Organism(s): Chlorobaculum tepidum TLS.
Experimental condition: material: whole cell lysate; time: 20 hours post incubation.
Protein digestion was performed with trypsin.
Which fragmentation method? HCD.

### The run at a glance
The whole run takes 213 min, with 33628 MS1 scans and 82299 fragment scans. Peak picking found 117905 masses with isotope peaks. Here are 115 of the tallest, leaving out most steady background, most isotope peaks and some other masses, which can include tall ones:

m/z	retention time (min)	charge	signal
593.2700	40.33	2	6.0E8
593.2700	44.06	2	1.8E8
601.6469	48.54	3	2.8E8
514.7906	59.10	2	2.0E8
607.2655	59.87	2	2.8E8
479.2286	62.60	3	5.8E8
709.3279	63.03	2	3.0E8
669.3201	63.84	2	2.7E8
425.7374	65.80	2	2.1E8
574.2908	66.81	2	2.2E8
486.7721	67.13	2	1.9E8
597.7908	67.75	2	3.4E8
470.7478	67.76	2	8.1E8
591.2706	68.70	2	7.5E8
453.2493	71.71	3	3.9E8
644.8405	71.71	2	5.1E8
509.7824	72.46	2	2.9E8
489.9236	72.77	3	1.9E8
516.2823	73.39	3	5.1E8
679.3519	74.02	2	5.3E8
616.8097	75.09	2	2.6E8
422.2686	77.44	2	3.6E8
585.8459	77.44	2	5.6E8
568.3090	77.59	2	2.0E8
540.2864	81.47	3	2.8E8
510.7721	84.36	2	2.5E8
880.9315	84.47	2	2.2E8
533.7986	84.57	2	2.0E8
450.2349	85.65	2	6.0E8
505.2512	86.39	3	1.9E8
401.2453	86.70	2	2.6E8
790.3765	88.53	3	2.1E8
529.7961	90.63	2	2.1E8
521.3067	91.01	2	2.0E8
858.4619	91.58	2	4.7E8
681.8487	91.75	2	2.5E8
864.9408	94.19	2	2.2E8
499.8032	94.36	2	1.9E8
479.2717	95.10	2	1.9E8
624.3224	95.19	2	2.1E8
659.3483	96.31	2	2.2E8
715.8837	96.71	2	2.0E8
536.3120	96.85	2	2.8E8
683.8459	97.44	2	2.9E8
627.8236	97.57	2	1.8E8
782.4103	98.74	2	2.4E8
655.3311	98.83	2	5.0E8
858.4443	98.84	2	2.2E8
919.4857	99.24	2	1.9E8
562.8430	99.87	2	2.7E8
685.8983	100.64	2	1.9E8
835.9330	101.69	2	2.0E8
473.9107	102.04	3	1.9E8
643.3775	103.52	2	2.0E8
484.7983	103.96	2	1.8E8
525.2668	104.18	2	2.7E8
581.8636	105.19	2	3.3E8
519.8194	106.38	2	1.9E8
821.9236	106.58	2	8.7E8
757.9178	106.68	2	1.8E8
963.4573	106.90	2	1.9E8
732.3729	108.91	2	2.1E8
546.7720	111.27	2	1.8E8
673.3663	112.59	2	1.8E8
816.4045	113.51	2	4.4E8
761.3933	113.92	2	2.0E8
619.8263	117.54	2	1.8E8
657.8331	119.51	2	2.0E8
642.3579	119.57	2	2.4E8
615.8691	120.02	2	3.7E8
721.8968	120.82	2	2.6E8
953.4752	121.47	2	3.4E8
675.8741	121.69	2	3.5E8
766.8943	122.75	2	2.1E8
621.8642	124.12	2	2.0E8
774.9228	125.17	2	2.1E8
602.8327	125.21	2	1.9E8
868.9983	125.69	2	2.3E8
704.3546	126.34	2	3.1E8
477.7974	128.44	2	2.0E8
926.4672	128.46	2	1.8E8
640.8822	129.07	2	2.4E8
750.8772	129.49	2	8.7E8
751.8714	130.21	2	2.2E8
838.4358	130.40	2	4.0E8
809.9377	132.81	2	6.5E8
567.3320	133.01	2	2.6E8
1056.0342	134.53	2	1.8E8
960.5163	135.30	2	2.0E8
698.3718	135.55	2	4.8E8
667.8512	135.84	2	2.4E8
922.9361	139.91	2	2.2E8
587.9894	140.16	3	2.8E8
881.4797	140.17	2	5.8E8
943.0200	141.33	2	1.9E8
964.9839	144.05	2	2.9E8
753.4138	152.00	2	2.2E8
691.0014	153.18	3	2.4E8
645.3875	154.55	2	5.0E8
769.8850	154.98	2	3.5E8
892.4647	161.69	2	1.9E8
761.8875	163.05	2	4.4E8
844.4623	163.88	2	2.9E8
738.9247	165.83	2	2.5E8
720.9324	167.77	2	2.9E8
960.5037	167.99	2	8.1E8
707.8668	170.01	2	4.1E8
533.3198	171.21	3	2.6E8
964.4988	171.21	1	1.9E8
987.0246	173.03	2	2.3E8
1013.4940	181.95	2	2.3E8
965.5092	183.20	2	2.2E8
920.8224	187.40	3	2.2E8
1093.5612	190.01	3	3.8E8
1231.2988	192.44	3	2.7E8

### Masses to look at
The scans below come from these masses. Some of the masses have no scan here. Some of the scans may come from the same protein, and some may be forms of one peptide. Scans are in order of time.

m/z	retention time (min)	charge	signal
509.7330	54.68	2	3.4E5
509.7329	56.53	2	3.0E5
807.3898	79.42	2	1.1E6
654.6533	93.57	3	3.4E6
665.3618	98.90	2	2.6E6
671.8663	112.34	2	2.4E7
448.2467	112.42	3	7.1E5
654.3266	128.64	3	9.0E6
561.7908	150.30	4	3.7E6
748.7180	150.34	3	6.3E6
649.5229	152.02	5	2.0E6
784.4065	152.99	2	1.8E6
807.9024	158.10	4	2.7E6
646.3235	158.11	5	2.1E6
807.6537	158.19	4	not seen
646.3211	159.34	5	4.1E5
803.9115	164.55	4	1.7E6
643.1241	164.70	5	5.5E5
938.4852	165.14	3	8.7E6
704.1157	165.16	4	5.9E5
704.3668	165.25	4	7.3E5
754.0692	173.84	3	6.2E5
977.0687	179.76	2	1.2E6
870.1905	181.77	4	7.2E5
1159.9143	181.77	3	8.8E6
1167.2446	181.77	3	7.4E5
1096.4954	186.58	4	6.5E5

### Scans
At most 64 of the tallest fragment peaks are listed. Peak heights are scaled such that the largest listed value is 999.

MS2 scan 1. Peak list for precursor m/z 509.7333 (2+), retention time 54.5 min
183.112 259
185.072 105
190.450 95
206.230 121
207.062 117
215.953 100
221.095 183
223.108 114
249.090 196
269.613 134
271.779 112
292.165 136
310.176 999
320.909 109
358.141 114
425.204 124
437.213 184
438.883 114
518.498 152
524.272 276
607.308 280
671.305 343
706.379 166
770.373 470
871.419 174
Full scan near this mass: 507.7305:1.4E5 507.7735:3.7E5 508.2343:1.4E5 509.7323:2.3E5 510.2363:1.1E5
Peptide: M[+15.9949]TVM[+15.9949]VDYK
Probability: 0.99
Other candidates: none close
Fragment assignments: y2 at 310.176; y6 at 770.373; y5 at 671.305; y5-CH4SO at 607.308; y4 at 524.272; b2 at 249.090; a2 at 221.095; y7 at 871.419; y6-CH4SO at 706.379; y2-H2O at 292.165; y3 at 425.204

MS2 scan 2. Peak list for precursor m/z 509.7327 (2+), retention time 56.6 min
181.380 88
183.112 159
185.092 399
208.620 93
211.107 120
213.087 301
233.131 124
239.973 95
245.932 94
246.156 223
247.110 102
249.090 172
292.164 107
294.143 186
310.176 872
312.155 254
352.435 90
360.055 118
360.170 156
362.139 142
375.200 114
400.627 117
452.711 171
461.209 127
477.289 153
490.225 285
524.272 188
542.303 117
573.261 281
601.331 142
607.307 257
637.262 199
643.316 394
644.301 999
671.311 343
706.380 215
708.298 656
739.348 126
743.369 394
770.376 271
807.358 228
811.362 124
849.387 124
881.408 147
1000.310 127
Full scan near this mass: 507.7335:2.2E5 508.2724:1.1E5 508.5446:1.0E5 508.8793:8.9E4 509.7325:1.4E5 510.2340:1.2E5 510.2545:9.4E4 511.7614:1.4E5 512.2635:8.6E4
Same precursor as scan 1, but 2 min later. Recurring here: that scan's b2, y2, y4, y5 and y6.
Peptide: M[+15.9949]TVM[+15.9949]VDYK
Probability: 0.99
Other candidates: none close
Fragment assignments: y2 at 310.176; b2-CH4SO at 185.092; y5 at 671.311; y6 at 770.376; y5-CH4SO at 607.307; y6-CH4SO at 706.380; y4 at 524.272; b2 at 249.090; y2-H2O at 292.164

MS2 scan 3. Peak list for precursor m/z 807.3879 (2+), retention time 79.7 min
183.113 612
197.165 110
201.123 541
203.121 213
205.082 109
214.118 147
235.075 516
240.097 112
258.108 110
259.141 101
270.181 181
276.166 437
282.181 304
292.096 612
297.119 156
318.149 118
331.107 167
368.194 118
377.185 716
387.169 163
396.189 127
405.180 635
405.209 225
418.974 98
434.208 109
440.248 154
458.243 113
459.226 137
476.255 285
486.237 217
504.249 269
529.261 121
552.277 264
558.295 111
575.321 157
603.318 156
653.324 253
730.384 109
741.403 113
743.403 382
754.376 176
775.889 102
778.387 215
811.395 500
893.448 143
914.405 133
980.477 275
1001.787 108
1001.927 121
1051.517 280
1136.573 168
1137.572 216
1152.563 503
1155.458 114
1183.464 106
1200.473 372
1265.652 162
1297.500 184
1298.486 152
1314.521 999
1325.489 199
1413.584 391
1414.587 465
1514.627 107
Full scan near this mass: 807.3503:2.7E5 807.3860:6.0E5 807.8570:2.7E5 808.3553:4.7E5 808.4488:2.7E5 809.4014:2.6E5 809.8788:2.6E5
Peptide: GGSM[+15.9949]ITASYALEQNR
Probability: 0.90
Other candidates: none close
Fragment assignments: y10 at 1152.563; y9 at 1051.517; y8 at 980.477; b4-H2O at 331.107; y11 at 1265.652; y7 at 893.448; y6 at 730.384

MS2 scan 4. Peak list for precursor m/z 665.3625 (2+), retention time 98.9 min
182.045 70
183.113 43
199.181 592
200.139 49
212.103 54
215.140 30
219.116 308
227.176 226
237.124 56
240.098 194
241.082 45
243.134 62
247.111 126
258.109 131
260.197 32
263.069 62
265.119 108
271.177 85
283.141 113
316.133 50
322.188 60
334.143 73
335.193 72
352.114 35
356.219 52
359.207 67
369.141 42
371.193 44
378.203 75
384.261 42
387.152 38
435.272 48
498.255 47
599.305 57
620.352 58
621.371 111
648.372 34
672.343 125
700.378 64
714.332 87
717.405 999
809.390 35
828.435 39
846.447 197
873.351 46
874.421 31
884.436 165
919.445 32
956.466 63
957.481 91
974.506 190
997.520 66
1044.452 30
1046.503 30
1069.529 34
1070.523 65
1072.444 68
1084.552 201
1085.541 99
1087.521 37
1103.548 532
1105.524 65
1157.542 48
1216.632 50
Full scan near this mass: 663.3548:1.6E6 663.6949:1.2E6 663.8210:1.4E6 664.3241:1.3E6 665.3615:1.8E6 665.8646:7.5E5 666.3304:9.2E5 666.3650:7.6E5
Peptide: IIEQEPGQIFR
Probability: 0.99
Other candidates: none close
Fragment assignments: y6 at 717.405; a2 at 199.181; y9 at 1103.548; b2 at 227.176; y7 at 846.447; internal-EQ-H2O at 240.098; y8 at 974.506; internal-EQ at 258.109; internal-PGQ at 283.141; y9-H2O at 1085.541; y8-NH3 at 957.481; y6(2+) at 359.207; y6-NH3 at 700.378; internal-IE at 243.134; y2 at 322.188; y5 at 620.352; b3 at 356.219; y10 at 1216.632; y3 at 435.272; internal-IEQ at 371.193; internal-EQE-H2O at 369.141; y7-H2O at 828.435; internal-EQE at 387.152; internal-IE-CO at 215.140
Probably mixed in: M[+15.9949]VSLGIDTYSTK, charge 2, m/z 665.83; its peaks: b2 at 247.111; b3 at 334.143; y3 at 335.193; y4 at 498.255; y5 at 599.305; y6 at 714.332; y8 at 884.436; y9 at 997.520; y10 at 1084.552

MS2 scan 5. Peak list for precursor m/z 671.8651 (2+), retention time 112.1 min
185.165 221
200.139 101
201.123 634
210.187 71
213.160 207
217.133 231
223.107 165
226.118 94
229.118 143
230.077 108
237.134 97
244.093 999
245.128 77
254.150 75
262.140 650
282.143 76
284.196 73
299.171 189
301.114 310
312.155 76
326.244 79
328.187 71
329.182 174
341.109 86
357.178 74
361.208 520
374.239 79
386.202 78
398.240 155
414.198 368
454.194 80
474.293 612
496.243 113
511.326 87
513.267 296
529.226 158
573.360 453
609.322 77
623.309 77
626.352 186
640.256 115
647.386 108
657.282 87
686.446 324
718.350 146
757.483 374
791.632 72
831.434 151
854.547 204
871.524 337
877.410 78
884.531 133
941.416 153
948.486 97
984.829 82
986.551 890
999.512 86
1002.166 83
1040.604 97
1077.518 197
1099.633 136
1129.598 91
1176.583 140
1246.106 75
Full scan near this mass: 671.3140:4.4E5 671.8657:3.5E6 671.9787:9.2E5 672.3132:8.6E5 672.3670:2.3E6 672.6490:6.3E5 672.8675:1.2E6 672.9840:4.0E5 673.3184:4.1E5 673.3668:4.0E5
Peptide: GADIDNAIVIVDK
Probability: 0.99
Other candidates: none close
Fragment assignments: b3 at 244.093; y9 at 986.551; y2 at 262.140; internal-DI-CO at 201.123; y4 at 474.293; y3 at 361.208; y5 at 573.360; y7 at 757.483; internal-IDNA at 414.198; y8 at 871.524; y6 at 686.446; internal-DNA at 301.114; internal-IV-CO at 185.165; internal-IV at 213.160; internal-NAI at 299.171; a4 at 329.182; internal-NAIV at 398.240; internal-DI at 229.118; y10 at 1099.633; b7-NH3 at 640.256; internal-DN at 230.077; b7 at 657.282; b5-H2O at 454.194; internal-IVI at 326.244; b4 at 357.178; internal-AIV at 284.196; internal-IVD at 328.187

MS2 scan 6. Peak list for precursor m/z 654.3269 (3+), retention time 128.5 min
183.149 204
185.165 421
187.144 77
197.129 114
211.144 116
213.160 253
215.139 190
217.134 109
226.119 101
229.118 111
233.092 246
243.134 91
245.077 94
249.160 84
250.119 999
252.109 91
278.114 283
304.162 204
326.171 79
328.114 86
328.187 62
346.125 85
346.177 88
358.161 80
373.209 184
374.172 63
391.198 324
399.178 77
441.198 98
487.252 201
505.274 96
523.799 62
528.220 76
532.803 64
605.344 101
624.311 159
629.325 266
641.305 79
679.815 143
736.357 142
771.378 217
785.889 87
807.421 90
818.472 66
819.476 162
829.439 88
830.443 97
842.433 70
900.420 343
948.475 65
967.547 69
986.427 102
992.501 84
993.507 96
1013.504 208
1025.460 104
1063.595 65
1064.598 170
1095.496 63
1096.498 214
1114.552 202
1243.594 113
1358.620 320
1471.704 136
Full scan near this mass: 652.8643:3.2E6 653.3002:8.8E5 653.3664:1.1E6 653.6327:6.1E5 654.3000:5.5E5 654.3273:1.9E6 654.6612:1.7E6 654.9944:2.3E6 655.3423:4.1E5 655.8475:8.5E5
Peptide: NYLVIDETIEFHNPEK
Probability: 0.99
Other candidates: none close
Fragment assignments: a2 at 250.119; internal-LV-CO at 185.165; y7 at 900.420; b3 at 391.198; y11 at 1358.620; b2 at 278.114; internal-LV at 213.160; y6 at 771.378; y8 at 1013.504; y9 at 1114.552; y4 at 487.252; internal-TI at 215.139; y3 at 373.209; y5 at 624.311; y11(2+) at 679.815; y12(2+) at 736.357; y12 at 1471.704; internal-TI-H2O at 197.129; y10 at 1243.594; internal-ID at 229.118; internal-DE at 245.077; internal-IE at 243.134; internal-HN at 252.109; y13(2+) at 785.889; internal-DET-H2O at 328.114; internal-DET at 346.125; internal-IDE at 358.161; internal-TI-CO at 187.144; internal-FHN at 399.178; internal-EFHN at 528.220; y14(2+) at 842.433; b8 at 948.475; b3-NH3 at 374.172; internal-VID at 328.187

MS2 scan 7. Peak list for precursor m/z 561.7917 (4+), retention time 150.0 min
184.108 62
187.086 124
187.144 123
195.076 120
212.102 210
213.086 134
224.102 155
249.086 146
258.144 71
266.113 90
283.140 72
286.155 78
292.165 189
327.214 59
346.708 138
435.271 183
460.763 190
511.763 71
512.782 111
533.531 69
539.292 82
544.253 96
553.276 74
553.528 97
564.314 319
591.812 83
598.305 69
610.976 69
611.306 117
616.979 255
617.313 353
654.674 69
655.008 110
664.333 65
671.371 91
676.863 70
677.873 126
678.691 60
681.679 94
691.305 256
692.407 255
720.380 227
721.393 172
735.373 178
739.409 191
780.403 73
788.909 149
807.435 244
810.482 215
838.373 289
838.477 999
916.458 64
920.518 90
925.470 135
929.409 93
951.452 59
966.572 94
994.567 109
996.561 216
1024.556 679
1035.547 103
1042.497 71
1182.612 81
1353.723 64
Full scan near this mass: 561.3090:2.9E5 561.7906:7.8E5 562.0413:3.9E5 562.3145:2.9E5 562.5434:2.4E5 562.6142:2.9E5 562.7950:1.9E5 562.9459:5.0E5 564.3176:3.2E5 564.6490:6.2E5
Peptide: NPALGSQHSGLFDLDKEFLR
Probability: 0.99
Other candidates: none close
Fragment assignments: y16(3+) isotope at 617.313; y4 at 564.314; y16(3+) at 616.979; y5 at 692.407; y6 at 807.435; y12(2+) at 720.380; b2 at 212.102; y7(2+) at 460.763; y3 at 435.271; y13(2+) at 788.909; y5(2+) at 346.708; b2-NH3 at 195.076; y17(3+) isotope at 655.008; y8 at 1035.547; y7 at 920.518; b3-NH3 at 266.113; y9(2+) at 591.812; y9 at 1182.612; b3 at 283.140; internal-LGS at 258.144; y11(2+) at 676.863; y17(3+) at 654.674; y16-NH3(2+) at 916.458; a2 at 184.108

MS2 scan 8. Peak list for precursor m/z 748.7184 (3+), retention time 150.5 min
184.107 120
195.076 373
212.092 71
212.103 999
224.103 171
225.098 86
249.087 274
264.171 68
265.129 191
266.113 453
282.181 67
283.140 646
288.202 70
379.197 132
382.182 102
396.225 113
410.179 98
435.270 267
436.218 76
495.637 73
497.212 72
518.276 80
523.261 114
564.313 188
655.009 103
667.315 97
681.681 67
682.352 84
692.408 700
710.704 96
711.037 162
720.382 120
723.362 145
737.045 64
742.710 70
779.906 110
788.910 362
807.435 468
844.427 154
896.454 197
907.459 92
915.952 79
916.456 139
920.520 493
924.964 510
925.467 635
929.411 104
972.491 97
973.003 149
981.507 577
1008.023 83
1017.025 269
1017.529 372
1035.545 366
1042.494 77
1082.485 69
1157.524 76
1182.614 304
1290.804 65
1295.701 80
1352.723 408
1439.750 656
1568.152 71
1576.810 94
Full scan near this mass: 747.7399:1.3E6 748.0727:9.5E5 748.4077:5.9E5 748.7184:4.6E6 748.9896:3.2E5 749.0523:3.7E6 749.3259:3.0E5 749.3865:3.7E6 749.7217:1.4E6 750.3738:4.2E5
Same neutral mass as scan 7, at another charge. The peaks in common include scan 7's y4, y5, y6, y7, y8, y9, y12(2+) and y13(2+).
Peptide: NPALGSQHSGLFDLDKEFLR
Probability: 0.99
Other candidates: none close
Fragment assignments: b2 at 212.103; y5 at 692.408; y12 at 1439.750; b3 at 283.140; y16(2+) isotope at 925.467; y17(2+) at 981.507; y16(2+) at 924.964; y7 at 920.520; y6 at 807.435; b3-NH3 at 266.113; y11 at 1352.723; b2-NH3 at 195.076; y8-H2O at 1017.529; y8 at 1035.545; y13(2+) at 788.910; y9 at 1182.614; y18(2+) at 1017.025; y3 at 435.270; y15(2+) at 896.454; b3-H2O at 265.129; y4 at 564.313; y19(3+) isotope at 711.037; y14-NH3(2+) at 844.427; y16-NH3(2+) at 916.456; b4-NH3 at 379.197; y12(2+) at 720.382; a2 at 184.107; b4 at 396.225; y13-H2O(2+) at 779.906; internal-GSQH at 410.179; y19(3+) at 710.704; y13 at 1576.810; internal-HS at 225.098; y18-H2O(2+) at 1008.023; y10 at 1295.701; y8(2+) at 518.276; y16-H2O(2+) at 915.952; b5-NH3 at 436.218; p-H2O(3+) at 742.710; y2 at 288.202; internal-PAL at 282.181

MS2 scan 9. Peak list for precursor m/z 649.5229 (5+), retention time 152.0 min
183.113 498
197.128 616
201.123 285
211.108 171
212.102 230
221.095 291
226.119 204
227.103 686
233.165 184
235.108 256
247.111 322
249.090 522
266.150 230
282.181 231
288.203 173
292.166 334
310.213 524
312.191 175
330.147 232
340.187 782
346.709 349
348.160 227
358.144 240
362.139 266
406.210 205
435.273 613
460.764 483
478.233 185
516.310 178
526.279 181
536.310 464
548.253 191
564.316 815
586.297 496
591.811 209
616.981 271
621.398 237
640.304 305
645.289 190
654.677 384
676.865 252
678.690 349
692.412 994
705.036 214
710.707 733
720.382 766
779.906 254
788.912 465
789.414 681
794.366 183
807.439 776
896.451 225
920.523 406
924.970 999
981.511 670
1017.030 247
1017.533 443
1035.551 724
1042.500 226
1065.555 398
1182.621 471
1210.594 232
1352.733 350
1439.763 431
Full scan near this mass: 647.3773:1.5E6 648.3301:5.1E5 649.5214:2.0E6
Relative to scan 7, the neutral mass is about 999.44 Da heavier. Recurring here: scan 7's y8, y9, y9(2+), y11(2+), y12(2+), y13(2+), y16(3+) and y17(3+).
Peptide: M[+15.9949]TVM[+15.9949]VDYKNPALGSQHSGLFDLDKEFLR
Probability: 0.99
Other candidates: none close
Fragment assignments: y16(2+) at 924.970; y5 at 692.412; y4 at 564.316; y6 at 807.439; y12(2+) at 720.382; y19(3+) at 710.707; y8 at 1035.551; y13(2+) isotope at 789.414; y17(2+) at 981.511; y3 at 435.273; b2 at 249.090; internal-TV-H2O at 183.113; y7(2+) at 460.764; y9 at 1182.621; y13(2+) at 788.912; y8-H2O at 1017.533; y12 at 1439.763; y7 at 920.523; y19(2+) at 1065.555; y17(3+) at 654.677; y11 at 1352.733; y5(2+) at 346.709; internal-YK at 292.166; internal-VM[+15.9949] at 247.111; a2 at 221.095; internal-TV at 201.123; y16(3+) at 616.981; internal-M[+15.9949]VD at 362.139; y13-H2O(2+) at 779.906; y11(2+) at 676.865; y18(2+) at 1017.030; b3-H2O at 330.147; internal-PAL at 282.181; internal-NP at 212.102; b3 at 348.160; y15(2+) at 896.451; y9(2+) at 591.811; internal-YKN at 406.210; b6-CH4SO at 645.289; y13(3+) at 526.279; y2 at 288.203

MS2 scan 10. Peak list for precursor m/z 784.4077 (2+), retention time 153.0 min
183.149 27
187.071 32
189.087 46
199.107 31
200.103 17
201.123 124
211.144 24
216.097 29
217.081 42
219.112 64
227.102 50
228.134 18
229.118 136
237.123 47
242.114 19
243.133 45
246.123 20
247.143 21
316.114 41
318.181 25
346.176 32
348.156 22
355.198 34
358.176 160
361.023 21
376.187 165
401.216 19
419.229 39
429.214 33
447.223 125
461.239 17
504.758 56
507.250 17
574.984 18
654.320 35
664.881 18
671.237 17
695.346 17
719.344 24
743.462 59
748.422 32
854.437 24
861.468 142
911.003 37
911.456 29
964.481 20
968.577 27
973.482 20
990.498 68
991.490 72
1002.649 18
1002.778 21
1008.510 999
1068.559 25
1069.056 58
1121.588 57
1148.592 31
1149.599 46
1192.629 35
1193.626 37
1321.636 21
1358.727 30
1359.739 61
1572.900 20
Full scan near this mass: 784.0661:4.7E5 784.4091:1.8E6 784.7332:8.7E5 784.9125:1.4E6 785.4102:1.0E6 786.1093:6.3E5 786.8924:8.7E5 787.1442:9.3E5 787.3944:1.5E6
Peptide: EVFAIPGSIFSGTSR
Probability: 0.99
Other candidates: none close
Fragment assignments: y10 at 1008.510; b3 at 376.187; b3-H2O at 358.176; b2 at 229.118; b4 at 447.223; a2 at 201.123; y10-NH3 at 991.490; y10-H2O at 990.498; internal-FA at 219.112; y11 at 1121.588; y10(2+) at 504.758; internal-TS at 189.087; a4 at 419.229; y12 isotope at 1193.626; y12 at 1192.629; y6 at 654.320; internal-IPGS at 355.198; b4-H2O at 429.214; y3-NH3 at 346.176; b11 at 1148.592; y9 at 911.456; internal-IP-CO at 183.149; internal-VFA at 318.181; internal-IP at 211.144; y8 at 854.437; internal-VF at 247.143; internal-PGS at 242.114; y5 at 507.250

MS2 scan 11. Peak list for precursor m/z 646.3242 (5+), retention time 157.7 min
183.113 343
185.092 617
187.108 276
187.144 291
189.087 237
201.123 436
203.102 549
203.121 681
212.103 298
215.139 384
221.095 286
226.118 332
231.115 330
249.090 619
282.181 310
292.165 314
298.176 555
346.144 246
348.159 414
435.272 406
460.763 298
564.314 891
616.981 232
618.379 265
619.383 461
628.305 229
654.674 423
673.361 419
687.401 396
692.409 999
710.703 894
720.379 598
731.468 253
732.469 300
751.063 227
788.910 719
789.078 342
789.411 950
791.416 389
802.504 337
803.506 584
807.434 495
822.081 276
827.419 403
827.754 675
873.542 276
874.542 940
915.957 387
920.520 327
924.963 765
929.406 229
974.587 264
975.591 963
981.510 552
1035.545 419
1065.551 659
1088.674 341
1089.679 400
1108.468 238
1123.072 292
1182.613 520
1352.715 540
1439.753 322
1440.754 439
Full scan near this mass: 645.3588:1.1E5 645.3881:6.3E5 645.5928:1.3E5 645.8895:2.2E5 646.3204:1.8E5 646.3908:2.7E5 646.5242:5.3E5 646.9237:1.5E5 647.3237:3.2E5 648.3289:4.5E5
Compared with scan 9, the neutral mass is about 15.99 Da lighter. Recurring here: scan 9's y12(2+), y13(2+), y16(2+), y16(3+), y17(2+), y17(3+), y19(2+) and y19(3+).
Peptide: M[+15.9949]TVMVDYKNPALGSQHSGLFDLDKEFLR
Probability: 0.98
Other candidates: none close
Fragment assignments: y5 at 692.409; y13(2+) isotope at 789.411; y19(3+) at 710.703; y4 at 564.314; y16(2+) at 924.963; y13(2+) at 788.910; internal-VM-CO at 203.121; y19(2+) at 1065.551; b2 at 249.090; b2-CH4SO at 185.092; y12(2+) at 720.379; y17(2+) at 981.510; y11 at 1352.715; y9 at 1182.613; y6 at 807.434; y12 isotope at 1440.754; internal-TV at 201.123; y17(3+) at 654.674; y8 at 1035.545; b3 at 348.159; y3 at 435.272; y21(3+) at 791.416; y16-H2O(2+) at 915.957; internal-TV-H2O at 183.113; internal-VM at 231.115; y7 at 920.520; y12 at 1439.753; internal-YK at 292.165; internal-PAL at 282.181; y7(2+) at 460.763; internal-NP at 212.103; a2 at 221.095; internal-MVD at 346.144; y16(3+) at 616.981
Probably mixed in: TTLTAAITSVLAK, charge 2, m/z 645.39; its peaks: b2 at 203.102; y6 at 618.379; y7 at 731.468; y8 at 802.504; y9 at 873.542; y10 at 974.587

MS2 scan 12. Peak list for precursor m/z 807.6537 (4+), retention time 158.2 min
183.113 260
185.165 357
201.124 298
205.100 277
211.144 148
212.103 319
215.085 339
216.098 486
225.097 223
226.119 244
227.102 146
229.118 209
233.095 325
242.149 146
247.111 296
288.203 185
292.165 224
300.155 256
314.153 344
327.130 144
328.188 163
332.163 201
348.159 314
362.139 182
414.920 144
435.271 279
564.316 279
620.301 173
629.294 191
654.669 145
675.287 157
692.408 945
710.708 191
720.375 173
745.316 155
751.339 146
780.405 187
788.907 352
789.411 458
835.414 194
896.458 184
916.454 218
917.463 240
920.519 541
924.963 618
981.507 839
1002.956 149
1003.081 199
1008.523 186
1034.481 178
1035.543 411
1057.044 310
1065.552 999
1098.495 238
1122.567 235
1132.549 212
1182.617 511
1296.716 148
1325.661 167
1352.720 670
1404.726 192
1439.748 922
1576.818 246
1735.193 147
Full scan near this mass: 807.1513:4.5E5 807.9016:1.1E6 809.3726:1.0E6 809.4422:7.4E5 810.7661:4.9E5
The same neutral mass as scan 11, in a different charge state. A modification may sit on another residue here, which would move the fragments between the two sites. The peaks in common include scan 11's y12, y12(2+), y13(2+), y16(2+), y17(2+), y17(3+), y19(2+) and y19(3+).
Peptide: MTVM[+15.9949]VDYKNPALGSQHSGLFDLDKEFLR
Probability: 0.99
Other candidates: none close
Fragment assignments: y19(2+) at 1065.552; y5 at 692.408; y12 at 1439.748; y17(2+) at 981.507; y11 at 1352.720; y16(2+) at 924.963; y7 at 920.519; y9 at 1182.617; internal-SQ at 216.098; y13(2+) isotope at 789.411; y8 at 1035.543; y13(2+) at 788.907; b3-H2O at 314.153; b2-H2O at 215.085; b2 at 233.095; internal-NP at 212.103; internal-TVM[+15.9949] at 348.159; y19-NH3(2+) at 1057.044; internal-TV at 201.124; internal-VM[+15.9949] at 247.111; y4 at 564.316; y3 at 435.271; a2 at 205.100; internal-TV-H2O at 183.113; y13 at 1576.818; b9 at 1098.495; y20(2+) at 1122.567; internal-YK at 292.165; internal-HS at 225.097; y16-NH3(2+) at 916.454; internal-DL at 229.118; b3 at 332.163; b6-CH4SO at 629.294; y19(3+) at 710.708; y13-NH3(2+) at 780.405; y18-NH3(2+) at 1008.523; y2 at 288.203; y15(2+) at 896.458; internal-M[+15.9949]VD at 362.139; y12(2+) at 720.375; y23(2+) at 1325.661; b6-H2O at 675.287; internal-ALG at 242.149; y17(3+) at 654.669

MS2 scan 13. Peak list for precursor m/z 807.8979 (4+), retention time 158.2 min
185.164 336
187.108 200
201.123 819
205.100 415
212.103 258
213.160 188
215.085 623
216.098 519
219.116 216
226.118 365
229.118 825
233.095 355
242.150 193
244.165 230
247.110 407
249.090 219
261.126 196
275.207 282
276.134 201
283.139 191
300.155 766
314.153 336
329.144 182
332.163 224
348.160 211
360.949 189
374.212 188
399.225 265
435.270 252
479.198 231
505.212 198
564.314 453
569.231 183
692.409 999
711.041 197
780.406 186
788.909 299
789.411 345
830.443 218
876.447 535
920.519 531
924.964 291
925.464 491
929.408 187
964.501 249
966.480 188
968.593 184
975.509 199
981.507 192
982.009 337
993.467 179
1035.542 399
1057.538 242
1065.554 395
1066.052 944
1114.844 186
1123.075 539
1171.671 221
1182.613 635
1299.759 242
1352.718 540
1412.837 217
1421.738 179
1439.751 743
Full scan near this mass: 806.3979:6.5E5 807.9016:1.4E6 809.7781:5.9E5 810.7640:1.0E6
Compared with scan 12, this peptide measures about 0.98 Da heavier. The peaks in common include scan 12's y8, y9, y11, y12, y13(2+), y16(2+), y17(2+) and y19(2+). Moved by the same mass, divided by the ion's charge: that scan's y20(2+) to 1123.075.
Peptide: MTVM[+15.9949]VDYKN[+0.9840]PALGSQHSGLFDLDKEFLR
Probability: 0.85
Other candidates: none close
Fragment assignments: y5 at 692.409; y19(2+) isotope at 1066.052; internal-DL at 229.118; internal-TV at 201.123; y12 at 1439.751; y9 at 1182.613; b2-H2O at 215.085; y11 at 1352.718; y20(2+) at 1123.075; y7 at 920.519; internal-SQ at 216.098; y16(2+) isotope at 925.464; y4 at 564.314; a2 at 205.100; internal-VM[+15.9949] at 247.110; y8 at 1035.542; y19(2+) at 1065.554; b2 at 233.095; y13(2+) isotope at 789.411; y17(2+) isotope at 982.009; b3-H2O at 314.153; y13(2+) at 788.909; y16(2+) at 924.964; y3 at 435.270; b4 at 479.198; b3 at 332.163; internal-VM[+15.9949]-CO at 219.116; internal-TVM[+15.9949] at 348.160; internal-ALG at 242.150; y17(2+) at 981.507; y25(3+) at 966.480; y12-H2O at 1421.738

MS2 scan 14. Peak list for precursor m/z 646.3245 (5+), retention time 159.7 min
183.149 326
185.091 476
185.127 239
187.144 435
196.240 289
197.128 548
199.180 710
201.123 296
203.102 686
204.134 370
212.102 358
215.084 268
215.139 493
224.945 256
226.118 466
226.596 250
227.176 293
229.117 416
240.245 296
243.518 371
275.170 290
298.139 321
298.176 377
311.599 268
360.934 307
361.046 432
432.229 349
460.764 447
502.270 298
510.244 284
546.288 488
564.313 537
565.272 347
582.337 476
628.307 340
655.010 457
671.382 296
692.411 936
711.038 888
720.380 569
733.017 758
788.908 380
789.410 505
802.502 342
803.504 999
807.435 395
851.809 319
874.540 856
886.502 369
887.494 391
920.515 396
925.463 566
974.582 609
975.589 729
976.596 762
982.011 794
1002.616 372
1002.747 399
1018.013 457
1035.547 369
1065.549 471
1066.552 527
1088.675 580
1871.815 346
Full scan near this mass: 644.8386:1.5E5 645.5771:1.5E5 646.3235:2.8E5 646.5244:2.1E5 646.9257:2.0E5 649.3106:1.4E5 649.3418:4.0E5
Same neutral mass as scan 12, in a different charge state, but 2 min later. Recurring here: scan 12's y4, y5, y7, y8, y12(2+), y13(2+) and y19(2+).
Peptide: MTVM[+15.9949]VDYKNPALGSQHSGLFDLDKEFLR
Probability: 0.85
Other candidates: none close
Fragment assignments: y5 at 692.411; y12(2+) at 720.380; y4 at 564.313; y13(2+) isotope at 789.410; y19(2+) at 1065.549; y7(2+) at 460.764; y7 at 920.515; y6 at 807.435; y13(2+) at 788.908; y8 at 1035.547; b2-H2O at 215.084

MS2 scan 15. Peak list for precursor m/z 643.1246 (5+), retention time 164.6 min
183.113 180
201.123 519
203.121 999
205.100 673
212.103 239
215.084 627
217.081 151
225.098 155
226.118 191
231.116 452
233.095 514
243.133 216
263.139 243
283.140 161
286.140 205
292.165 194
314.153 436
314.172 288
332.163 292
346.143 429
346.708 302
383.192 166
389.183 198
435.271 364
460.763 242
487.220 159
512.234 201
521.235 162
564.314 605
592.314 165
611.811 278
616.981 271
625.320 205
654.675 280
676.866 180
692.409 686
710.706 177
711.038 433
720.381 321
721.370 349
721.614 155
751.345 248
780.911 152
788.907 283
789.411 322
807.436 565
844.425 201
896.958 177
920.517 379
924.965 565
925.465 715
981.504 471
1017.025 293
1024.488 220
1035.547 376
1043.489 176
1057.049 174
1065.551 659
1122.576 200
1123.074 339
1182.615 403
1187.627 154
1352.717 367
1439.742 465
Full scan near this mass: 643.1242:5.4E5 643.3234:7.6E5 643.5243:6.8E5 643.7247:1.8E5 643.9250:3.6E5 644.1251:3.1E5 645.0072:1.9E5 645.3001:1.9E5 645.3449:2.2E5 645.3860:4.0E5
Compared with scan 11, the neutral mass is about 16.00 Da lighter. The peaks in common include scan 11's y12(2+), y13(2+), y16(2+), y16(3+), y17(2+), y17(3+), y19(2+) and y19(3+). Shifted by that mass: that scan's b2 to 233.095, b3 to 332.163.
Peptide: MTVMVDYKNPALGSQHSGLFDLDKEFLR
Probability: 0.99
Other candidates: none close
Fragment assignments: internal-VM-CO at 203.121; y16(2+) isotope at 925.465; y5 at 692.409; a2 at 205.100; y19(2+) at 1065.551; b2-H2O at 215.084; y4 at 564.314; y6 at 807.436; y16(2+) at 924.965; internal-TV at 201.123; b2 at 233.095; y17(2+) at 981.504; y12 at 1439.742; internal-VM at 231.116; b3-H2O at 314.153; y19(3+) isotope at 711.038; internal-MVD at 346.143; y9 at 1182.615; y7 at 920.517; y8 at 1035.547; y11 at 1352.717; y3 at 435.271; y20(2+) isotope at 1123.074; y13(2+) isotope at 789.411; y12(2+) at 720.381; y5(2+) at 346.708; y18(2+) at 1017.025; b3 at 332.163; y13(2+) at 788.907; y17(3+) at 654.675; y16(3+) at 616.981; y7(2+) at 460.763; internal-NP at 212.103; y14-NH3(2+) at 844.425; y20(2+) at 1122.576; internal-YK at 292.165; internal-TV-H2O at 183.113; y11(2+) at 676.866; y19(3+) at 710.706; y19-NH3(2+) at 1057.049; internal-DYKN at 521.235; internal-NPA at 283.140; internal-HS at 225.098

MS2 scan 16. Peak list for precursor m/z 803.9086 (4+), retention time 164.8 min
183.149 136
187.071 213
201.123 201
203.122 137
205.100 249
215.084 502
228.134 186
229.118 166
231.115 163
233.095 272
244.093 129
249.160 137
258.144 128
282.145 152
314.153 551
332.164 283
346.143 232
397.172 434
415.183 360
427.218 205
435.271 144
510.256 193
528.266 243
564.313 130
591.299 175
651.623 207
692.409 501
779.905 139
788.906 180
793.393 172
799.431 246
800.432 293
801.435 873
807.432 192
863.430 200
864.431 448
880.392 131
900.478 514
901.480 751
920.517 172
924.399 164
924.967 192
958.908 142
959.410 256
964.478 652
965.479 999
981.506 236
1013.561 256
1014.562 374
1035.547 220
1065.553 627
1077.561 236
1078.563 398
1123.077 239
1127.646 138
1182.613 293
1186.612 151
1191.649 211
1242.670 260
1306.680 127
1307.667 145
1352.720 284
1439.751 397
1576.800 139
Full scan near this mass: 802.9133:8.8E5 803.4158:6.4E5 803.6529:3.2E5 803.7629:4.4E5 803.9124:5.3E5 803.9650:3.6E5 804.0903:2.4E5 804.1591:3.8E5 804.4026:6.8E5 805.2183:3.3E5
Peptide: MTVMVDYKNPALGSQHSGLFDLDKEFLR as its M+1 isotope
Probability: 0.85
Other candidates: none close
Fragment assignments: y19(2+) at 1065.553; b3-H2O at 314.153; b2-H2O at 215.084; y5 at 692.409; y12 at 1439.751; y9 at 1182.613; y11 at 1352.720; b3 at 332.164; b2 at 233.095; a2 at 205.100; y17(2+) at 981.506; internal-MVD at 346.143; y8 at 1035.547; y16(2+) at 924.967; y6 at 807.432; y13(2+) at 788.906; y7 at 920.517; y21(2+) at 1186.612; y3 at 435.271; y13-H2O(2+) at 779.905; y13 at 1576.800; y4 at 564.313; internal-LGS at 258.144

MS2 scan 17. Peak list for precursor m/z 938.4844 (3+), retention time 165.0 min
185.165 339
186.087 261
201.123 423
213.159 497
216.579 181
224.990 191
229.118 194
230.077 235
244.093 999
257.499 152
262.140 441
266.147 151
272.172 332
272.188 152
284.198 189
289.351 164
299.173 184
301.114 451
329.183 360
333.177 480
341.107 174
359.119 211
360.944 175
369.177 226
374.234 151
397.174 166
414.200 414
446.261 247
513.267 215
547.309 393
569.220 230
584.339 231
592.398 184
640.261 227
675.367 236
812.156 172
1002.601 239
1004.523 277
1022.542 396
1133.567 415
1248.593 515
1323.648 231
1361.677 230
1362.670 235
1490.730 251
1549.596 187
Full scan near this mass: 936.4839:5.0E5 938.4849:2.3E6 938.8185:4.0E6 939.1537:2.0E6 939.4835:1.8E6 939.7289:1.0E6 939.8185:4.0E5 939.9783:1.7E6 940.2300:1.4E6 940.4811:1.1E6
Peptide: GADIDNAIVIVDKQLDETEVQTLADK
Probability: 0.90
Other candidates: none close
Fragment assignments: b3 at 244.093; y11 at 1248.593; internal-IV at 213.159; y3 at 333.177; internal-DNA at 301.114; y2 at 262.140; internal-DI-CO at 201.123; y10 at 1133.567; internal-IDNA at 414.200; y18(2+) at 1022.542; y5 at 547.309; y6-H2O(2+) at 329.183; internal-IV-CO at 185.165; y9 at 1004.523; internal-NA at 186.087; y4 at 446.261; y6 at 675.367; internal-DN at 230.077; y12 isotope at 1362.670; b6-NH3 at 569.220; y12 at 1361.677; b7-NH3 at 640.261; internal-DI at 229.118; internal-AIV at 284.198; internal-NAI at 299.173

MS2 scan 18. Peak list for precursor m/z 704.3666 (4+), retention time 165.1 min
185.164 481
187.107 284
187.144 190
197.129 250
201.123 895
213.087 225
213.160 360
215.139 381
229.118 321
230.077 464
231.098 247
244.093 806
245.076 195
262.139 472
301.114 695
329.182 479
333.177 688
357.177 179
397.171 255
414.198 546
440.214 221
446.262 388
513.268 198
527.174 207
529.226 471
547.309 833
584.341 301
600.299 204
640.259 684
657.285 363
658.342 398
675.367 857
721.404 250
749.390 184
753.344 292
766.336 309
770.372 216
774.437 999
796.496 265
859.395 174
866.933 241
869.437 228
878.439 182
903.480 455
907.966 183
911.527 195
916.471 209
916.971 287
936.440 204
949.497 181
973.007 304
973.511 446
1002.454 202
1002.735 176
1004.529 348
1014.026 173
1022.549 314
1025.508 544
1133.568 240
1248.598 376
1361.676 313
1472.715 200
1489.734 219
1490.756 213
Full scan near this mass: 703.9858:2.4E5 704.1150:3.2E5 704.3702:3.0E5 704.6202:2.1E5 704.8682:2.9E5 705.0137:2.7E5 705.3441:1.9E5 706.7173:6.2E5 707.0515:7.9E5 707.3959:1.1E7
Peptide: GADIDNAIVIVDKQLDETEVQTLADK as its M+1 isotope
Probability: 0.99
Other candidates: none close
Fragment assignments: y7 at 774.437; internal-DI-CO at 201.123; y6 at 675.367; y5 at 547.309; b3 at 244.093; internal-DNA at 301.114; y3 at 333.177; b7-NH3 at 640.259; internal-IDNA at 414.198; internal-IV-CO at 185.164; y6-H2O(2+) at 329.182; y2 at 262.139; internal-DN at 230.077; y8 at 903.480; y17(2+) isotope at 973.511; y6-NH3 at 658.342; y4 at 446.262; internal-TL at 215.139; y11 at 1248.598; b7 at 657.285; internal-IV at 213.160; y9 at 1004.529; internal-DI at 229.118; y18(2+) at 1022.549; y12 at 1361.676; y17(2+) at 973.007; b8-NH3 at 753.344; y16(2+) isotope at 916.971; internal-TL-H2O at 197.129; internal-ET at 231.098; y15(2+) at 866.933; y10 at 1133.568; b9 at 869.437; internal-ET-H2O at 213.087; y13 at 1489.734; b8 at 770.372; y16(2+) at 916.471; y13-NH3 at 1472.715; internal-DE at 245.076; internal-TL-CO at 187.144; b4 at 357.177; y18-NH3(2+) at 1014.026

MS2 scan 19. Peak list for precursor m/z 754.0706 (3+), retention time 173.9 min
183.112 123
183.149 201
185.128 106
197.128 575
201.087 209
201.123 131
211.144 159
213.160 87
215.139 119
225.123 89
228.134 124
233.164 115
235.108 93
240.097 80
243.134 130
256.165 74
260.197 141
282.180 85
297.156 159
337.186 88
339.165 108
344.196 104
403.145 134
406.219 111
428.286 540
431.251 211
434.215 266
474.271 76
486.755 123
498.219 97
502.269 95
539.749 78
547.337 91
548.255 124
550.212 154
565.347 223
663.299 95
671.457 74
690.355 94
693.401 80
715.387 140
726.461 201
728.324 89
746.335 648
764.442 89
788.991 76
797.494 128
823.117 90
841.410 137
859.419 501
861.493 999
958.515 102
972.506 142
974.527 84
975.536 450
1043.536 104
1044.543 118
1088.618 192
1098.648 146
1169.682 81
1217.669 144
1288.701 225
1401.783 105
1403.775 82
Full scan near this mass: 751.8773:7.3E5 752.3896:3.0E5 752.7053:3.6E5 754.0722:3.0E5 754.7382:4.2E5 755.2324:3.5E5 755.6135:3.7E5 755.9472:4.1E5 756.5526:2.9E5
Peptide: PVFSAEDILAELNPAQHPALK
Probability: 0.99
Other candidates: none close
Fragment assignments: y8 at 861.493; b7 at 746.335; b2 at 197.128; y4 at 428.286; b8 at 859.419; y9 at 975.536; internal-PAQH at 434.215; y12 at 1288.701; y5 at 565.347; y8(2+) at 431.251; internal-AE at 201.087; y10 at 1088.618; internal-PAQ at 297.156; y11 at 1217.669; b9 at 972.506; y2 at 260.197; b8-H2O at 841.410; internal-SAED at 403.145; internal-EL at 243.134; internal-LN at 228.134; internal-EL-CO at 215.139; b10 isotope at 1044.543; internal-LA at 185.128; y13 at 1401.783; b3 at 344.196; b10 at 1043.536; y9-NH3 at 958.515; b5 at 502.269; internal-FS at 235.108; b7-H2O at 728.324; y7 at 764.442; internal-EL-H2O at 225.123; internal-PAL at 282.180; y6 at 693.401; a5 at 474.271

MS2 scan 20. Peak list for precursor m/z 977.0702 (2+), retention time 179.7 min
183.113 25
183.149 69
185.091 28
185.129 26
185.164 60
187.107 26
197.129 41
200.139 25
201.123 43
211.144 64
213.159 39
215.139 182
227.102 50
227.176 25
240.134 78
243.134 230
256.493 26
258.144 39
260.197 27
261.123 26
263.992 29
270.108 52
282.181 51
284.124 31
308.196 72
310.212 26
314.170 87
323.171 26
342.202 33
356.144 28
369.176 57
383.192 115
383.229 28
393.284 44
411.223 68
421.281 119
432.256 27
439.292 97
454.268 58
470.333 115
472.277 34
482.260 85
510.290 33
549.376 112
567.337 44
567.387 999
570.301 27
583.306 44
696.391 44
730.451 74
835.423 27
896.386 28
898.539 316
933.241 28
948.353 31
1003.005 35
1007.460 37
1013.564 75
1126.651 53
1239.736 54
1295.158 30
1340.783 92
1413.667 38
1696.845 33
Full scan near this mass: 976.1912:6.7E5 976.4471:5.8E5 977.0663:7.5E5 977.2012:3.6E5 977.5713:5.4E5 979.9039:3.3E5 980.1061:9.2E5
Peptide: LEASVITILDPAYPPLLK
Probability: 0.99
Other candidates: none close
Fragment assignments: y5 at 567.387; y8 at 898.539; b2 at 243.134; a2 at 215.139; internal-PPLL at 421.281; y4 at 470.333; b4-H2O at 383.192; y12 at 1340.783; b3 at 314.170; b5-H2O at 482.260; internal-ASV-H2O at 240.134; y9 at 1013.564; y6 at 730.451; internal-PPL at 308.196; internal-PL-CO at 183.149; internal-PL at 211.144; internal-VI-CO at 185.164; y11 at 1239.736; y10 at 1126.651; b7-H2O at 696.391; internal-ASV at 258.144; internal-VI at 213.159; internal-ILD at 342.202; internal-DPA at 284.124; y2 at 260.197; internal-SV at 187.107; internal-YP at 261.123; internal-IL at 227.176

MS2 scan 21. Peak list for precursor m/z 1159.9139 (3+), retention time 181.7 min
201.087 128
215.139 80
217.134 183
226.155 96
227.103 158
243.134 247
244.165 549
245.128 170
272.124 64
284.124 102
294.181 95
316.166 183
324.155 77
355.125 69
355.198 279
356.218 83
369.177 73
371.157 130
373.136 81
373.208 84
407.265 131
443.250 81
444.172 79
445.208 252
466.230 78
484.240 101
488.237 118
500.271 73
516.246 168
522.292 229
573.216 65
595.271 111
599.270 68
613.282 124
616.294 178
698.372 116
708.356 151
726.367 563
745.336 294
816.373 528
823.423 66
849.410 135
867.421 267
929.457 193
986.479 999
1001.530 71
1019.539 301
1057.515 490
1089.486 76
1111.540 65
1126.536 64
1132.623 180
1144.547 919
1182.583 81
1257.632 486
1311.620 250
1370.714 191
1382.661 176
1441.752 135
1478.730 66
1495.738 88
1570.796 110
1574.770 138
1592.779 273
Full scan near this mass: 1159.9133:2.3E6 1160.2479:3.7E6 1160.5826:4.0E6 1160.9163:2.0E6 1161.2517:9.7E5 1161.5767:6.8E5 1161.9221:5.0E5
Peptide: IELSGPEPPVLDGSSNPFAEALLSAGIAEQDEPK
Probability: 0.99
Other candidates: none close
Fragment assignments: y9 at 986.479; y11 at 1144.547; b7 at 726.367; y2 at 244.165; y7 at 816.373; y10 at 1057.515; y12 at 1257.632; b10 at 1019.539; y6 at 745.336; y3-H2O at 355.198; b16 at 1592.779; internal-PFAE at 445.208; b2 at 243.134; internal-PPVLD at 522.292; y8 at 929.457; y13 at 1370.714; internal-PFA at 316.166; internal-PF-CO at 217.134; b11 at 1132.623; y5 at 616.294; internal-PF at 245.128; internal-PFAEA at 516.246; internal-PE at 227.103; b7-H2O at 708.356; b16-H2O at 1574.770; y14 at 1441.752; internal-PPVL at 407.265; internal-SGPE at 371.157; internal-AE at 201.087; y4 at 488.237; a7 at 698.372; y15 at 1570.796; internal-GPE at 284.124; y2-H2O at 226.155; internal-PPV at 294.181; y3 at 373.208; b3 at 356.218; internal-EQD at 373.136; b4 at 443.250; a2 at 215.139; internal-AEQD at 444.172; internal-PEP at 324.155; b5 at 500.271; b10-H2O at 1001.530; internal-EQD-H2O at 355.125; y5-NH3 at 599.270; b8 at 823.423; b15 at 1478.730; y11-H2O at 1126.536; internal-AEA at 272.124

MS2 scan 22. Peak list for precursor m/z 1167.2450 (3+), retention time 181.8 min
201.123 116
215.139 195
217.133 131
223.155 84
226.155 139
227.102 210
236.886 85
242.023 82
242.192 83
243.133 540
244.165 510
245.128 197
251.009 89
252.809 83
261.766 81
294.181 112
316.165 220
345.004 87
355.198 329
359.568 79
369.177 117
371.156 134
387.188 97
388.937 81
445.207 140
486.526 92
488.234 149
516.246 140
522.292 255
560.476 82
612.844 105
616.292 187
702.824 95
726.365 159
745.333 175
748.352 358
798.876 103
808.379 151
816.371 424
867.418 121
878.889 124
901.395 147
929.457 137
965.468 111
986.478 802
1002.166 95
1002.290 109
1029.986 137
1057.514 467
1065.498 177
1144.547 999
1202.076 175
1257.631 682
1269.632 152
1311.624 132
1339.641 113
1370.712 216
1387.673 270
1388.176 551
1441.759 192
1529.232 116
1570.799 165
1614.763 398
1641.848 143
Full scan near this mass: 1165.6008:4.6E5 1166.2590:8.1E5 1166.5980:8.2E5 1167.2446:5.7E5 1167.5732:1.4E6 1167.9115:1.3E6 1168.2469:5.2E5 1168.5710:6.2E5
Against scan 21, the neutral mass is about 21.99 Da heavier. The peaks in common include that scan's y8, y9, y10, y11, y12, y13, y14 and y15. Shifted by that mass: scan 21's b16 to 1614.763.
Peptide: IELSGPEPPVLDGSSNPFAEALLSAGIAEQDEPK plus a sodium ion in place of a proton (+21.982 Da), site not determined
Probability: 0.90
Other candidates: none close
Fragment assignments: y11 at 1144.547; y9 at 986.478; y12 at 1257.631; y27(2+) isotope at 1388.176; b2 at 243.133; y2 at 244.165; y10 at 1057.514; y7 at 816.371; b16 at 1614.763; y3-H2O at 355.198; y27(2+) at 1387.673; internal-PFA at 316.165; y13 at 1370.712; internal-PE at 227.102; internal-PF at 245.128; a2 at 215.139; y14 at 1441.759; y5 at 616.292; y6 at 745.333; y15 at 1570.799; b7 at 726.365; b12 at 1269.632; y4 at 488.234; internal-PFAEA at 516.246; internal-PFAE at 445.207; y2-H2O at 226.155; y8 at 929.457; internal-SGPE at 371.156; internal-PF-CO at 217.133; internal-LS at 201.123; y30(2+) at 1529.232; internal-PPV at 294.181; internal-ELSG at 387.188

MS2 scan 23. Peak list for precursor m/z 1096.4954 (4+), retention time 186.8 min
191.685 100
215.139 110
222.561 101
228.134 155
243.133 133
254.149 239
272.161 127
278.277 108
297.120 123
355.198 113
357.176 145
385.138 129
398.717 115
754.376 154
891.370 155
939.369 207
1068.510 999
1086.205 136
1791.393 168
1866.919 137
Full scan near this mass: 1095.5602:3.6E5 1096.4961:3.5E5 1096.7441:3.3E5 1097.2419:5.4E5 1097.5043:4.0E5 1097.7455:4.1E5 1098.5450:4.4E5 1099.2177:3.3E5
Peptide: none found

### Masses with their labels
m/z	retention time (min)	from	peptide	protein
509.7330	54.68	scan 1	M[+15.9949]TVM[+15.9949]VDYK	lpxC/fabZ
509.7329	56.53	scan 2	M[+15.9949]TVM[+15.9949]VDYK	lpxC/fabZ
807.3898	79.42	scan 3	GGSM[+15.9949]ITASYALEQNR	dprA
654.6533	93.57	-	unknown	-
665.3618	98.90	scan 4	IIEQEPGQIFR	dprA
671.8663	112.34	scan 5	GADIDNAIVIVDK	lpxC/fabZ
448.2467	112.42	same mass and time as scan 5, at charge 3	GADIDNAIVIVDK	lpxC/fabZ
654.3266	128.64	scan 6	NYLVIDETIEFHNPEK	lpxC/fabZ
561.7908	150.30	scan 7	NPALGSQHSGLFDLDKEFLR	lpxC/fabZ
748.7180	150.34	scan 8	NPALGSQHSGLFDLDKEFLR	lpxC/fabZ
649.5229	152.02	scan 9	M[+15.9949]TVM[+15.9949]VDYKNPALGSQHSGLFDLDKEFLR	lpxC/fabZ
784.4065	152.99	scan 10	EVFAIPGSIFSGTSR	dprA
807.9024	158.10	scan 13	MTVM[+15.9949]VDYKN[+0.9840]PALGSQHSGLFDLDKEFLR	lpxC/fabZ
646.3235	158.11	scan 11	M[+15.9949]TVMVDYKNPALGSQHSGLFDLDKEFLR	lpxC/fabZ
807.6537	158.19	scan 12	MTVM[+15.9949]VDYKNPALGSQHSGLFDLDKEFLR	lpxC/fabZ
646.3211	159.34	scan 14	MTVM[+15.9949]VDYKNPALGSQHSGLFDLDKEFLR	lpxC/fabZ
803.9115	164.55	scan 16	MTVMVDYKNPALGSQHSGLFDLDKEFLR as its M+1 isotope	lpxC/fabZ
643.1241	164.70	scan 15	MTVMVDYKNPALGSQHSGLFDLDKEFLR	lpxC/fabZ
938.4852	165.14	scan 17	GADIDNAIVIVDKQLDETEVQTLADK	lpxC/fabZ
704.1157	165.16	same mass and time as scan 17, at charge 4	GADIDNAIVIVDKQLDETEVQTLADK	lpxC/fabZ
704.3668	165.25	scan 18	GADIDNAIVIVDKQLDETEVQTLADK as its M+1 isotope	lpxC/fabZ
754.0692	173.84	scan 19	PVFSAEDILAELNPAQHPALK	dprA
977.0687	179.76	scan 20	LEASVITILDPAYPPLLK	dprA
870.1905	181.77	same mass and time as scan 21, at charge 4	IELSGPEPPVLDGSSNPFAEALLSAGIAEQDEPK	lpxC/fabZ
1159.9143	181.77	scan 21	IELSGPEPPVLDGSSNPFAEALLSAGIAEQDEPK	lpxC/fabZ
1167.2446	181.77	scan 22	IELSGPEPPVLDGSSNPFAEALLSAGIAEQDEPK, carrying a sodium ion in place of a proton (+21.982 Da) at an undetermined site	lpxC/fabZ
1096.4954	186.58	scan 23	unknown	-

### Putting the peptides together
- Scans 1, 2, 5, 6, 7, 8, 9, 11, 12, 13, 14, 15, 16, 17, 18, 21 and 22: 7 peptides of Bifunctional enzyme LpxC/FabZ (lpxC/fabZ, Q8KBX0). These scans cover residues 94-143, 157-184 and 209-234 of its 467 residues.
- Scans 3, 4, 10, 19 and 20: 5 peptides of DprA/SMF protein, putative DNA processing factor (dprA, Q8KFR7). These scans cover residues 108-125, 268-297, 310-330 and 385-395 of its 399 residues.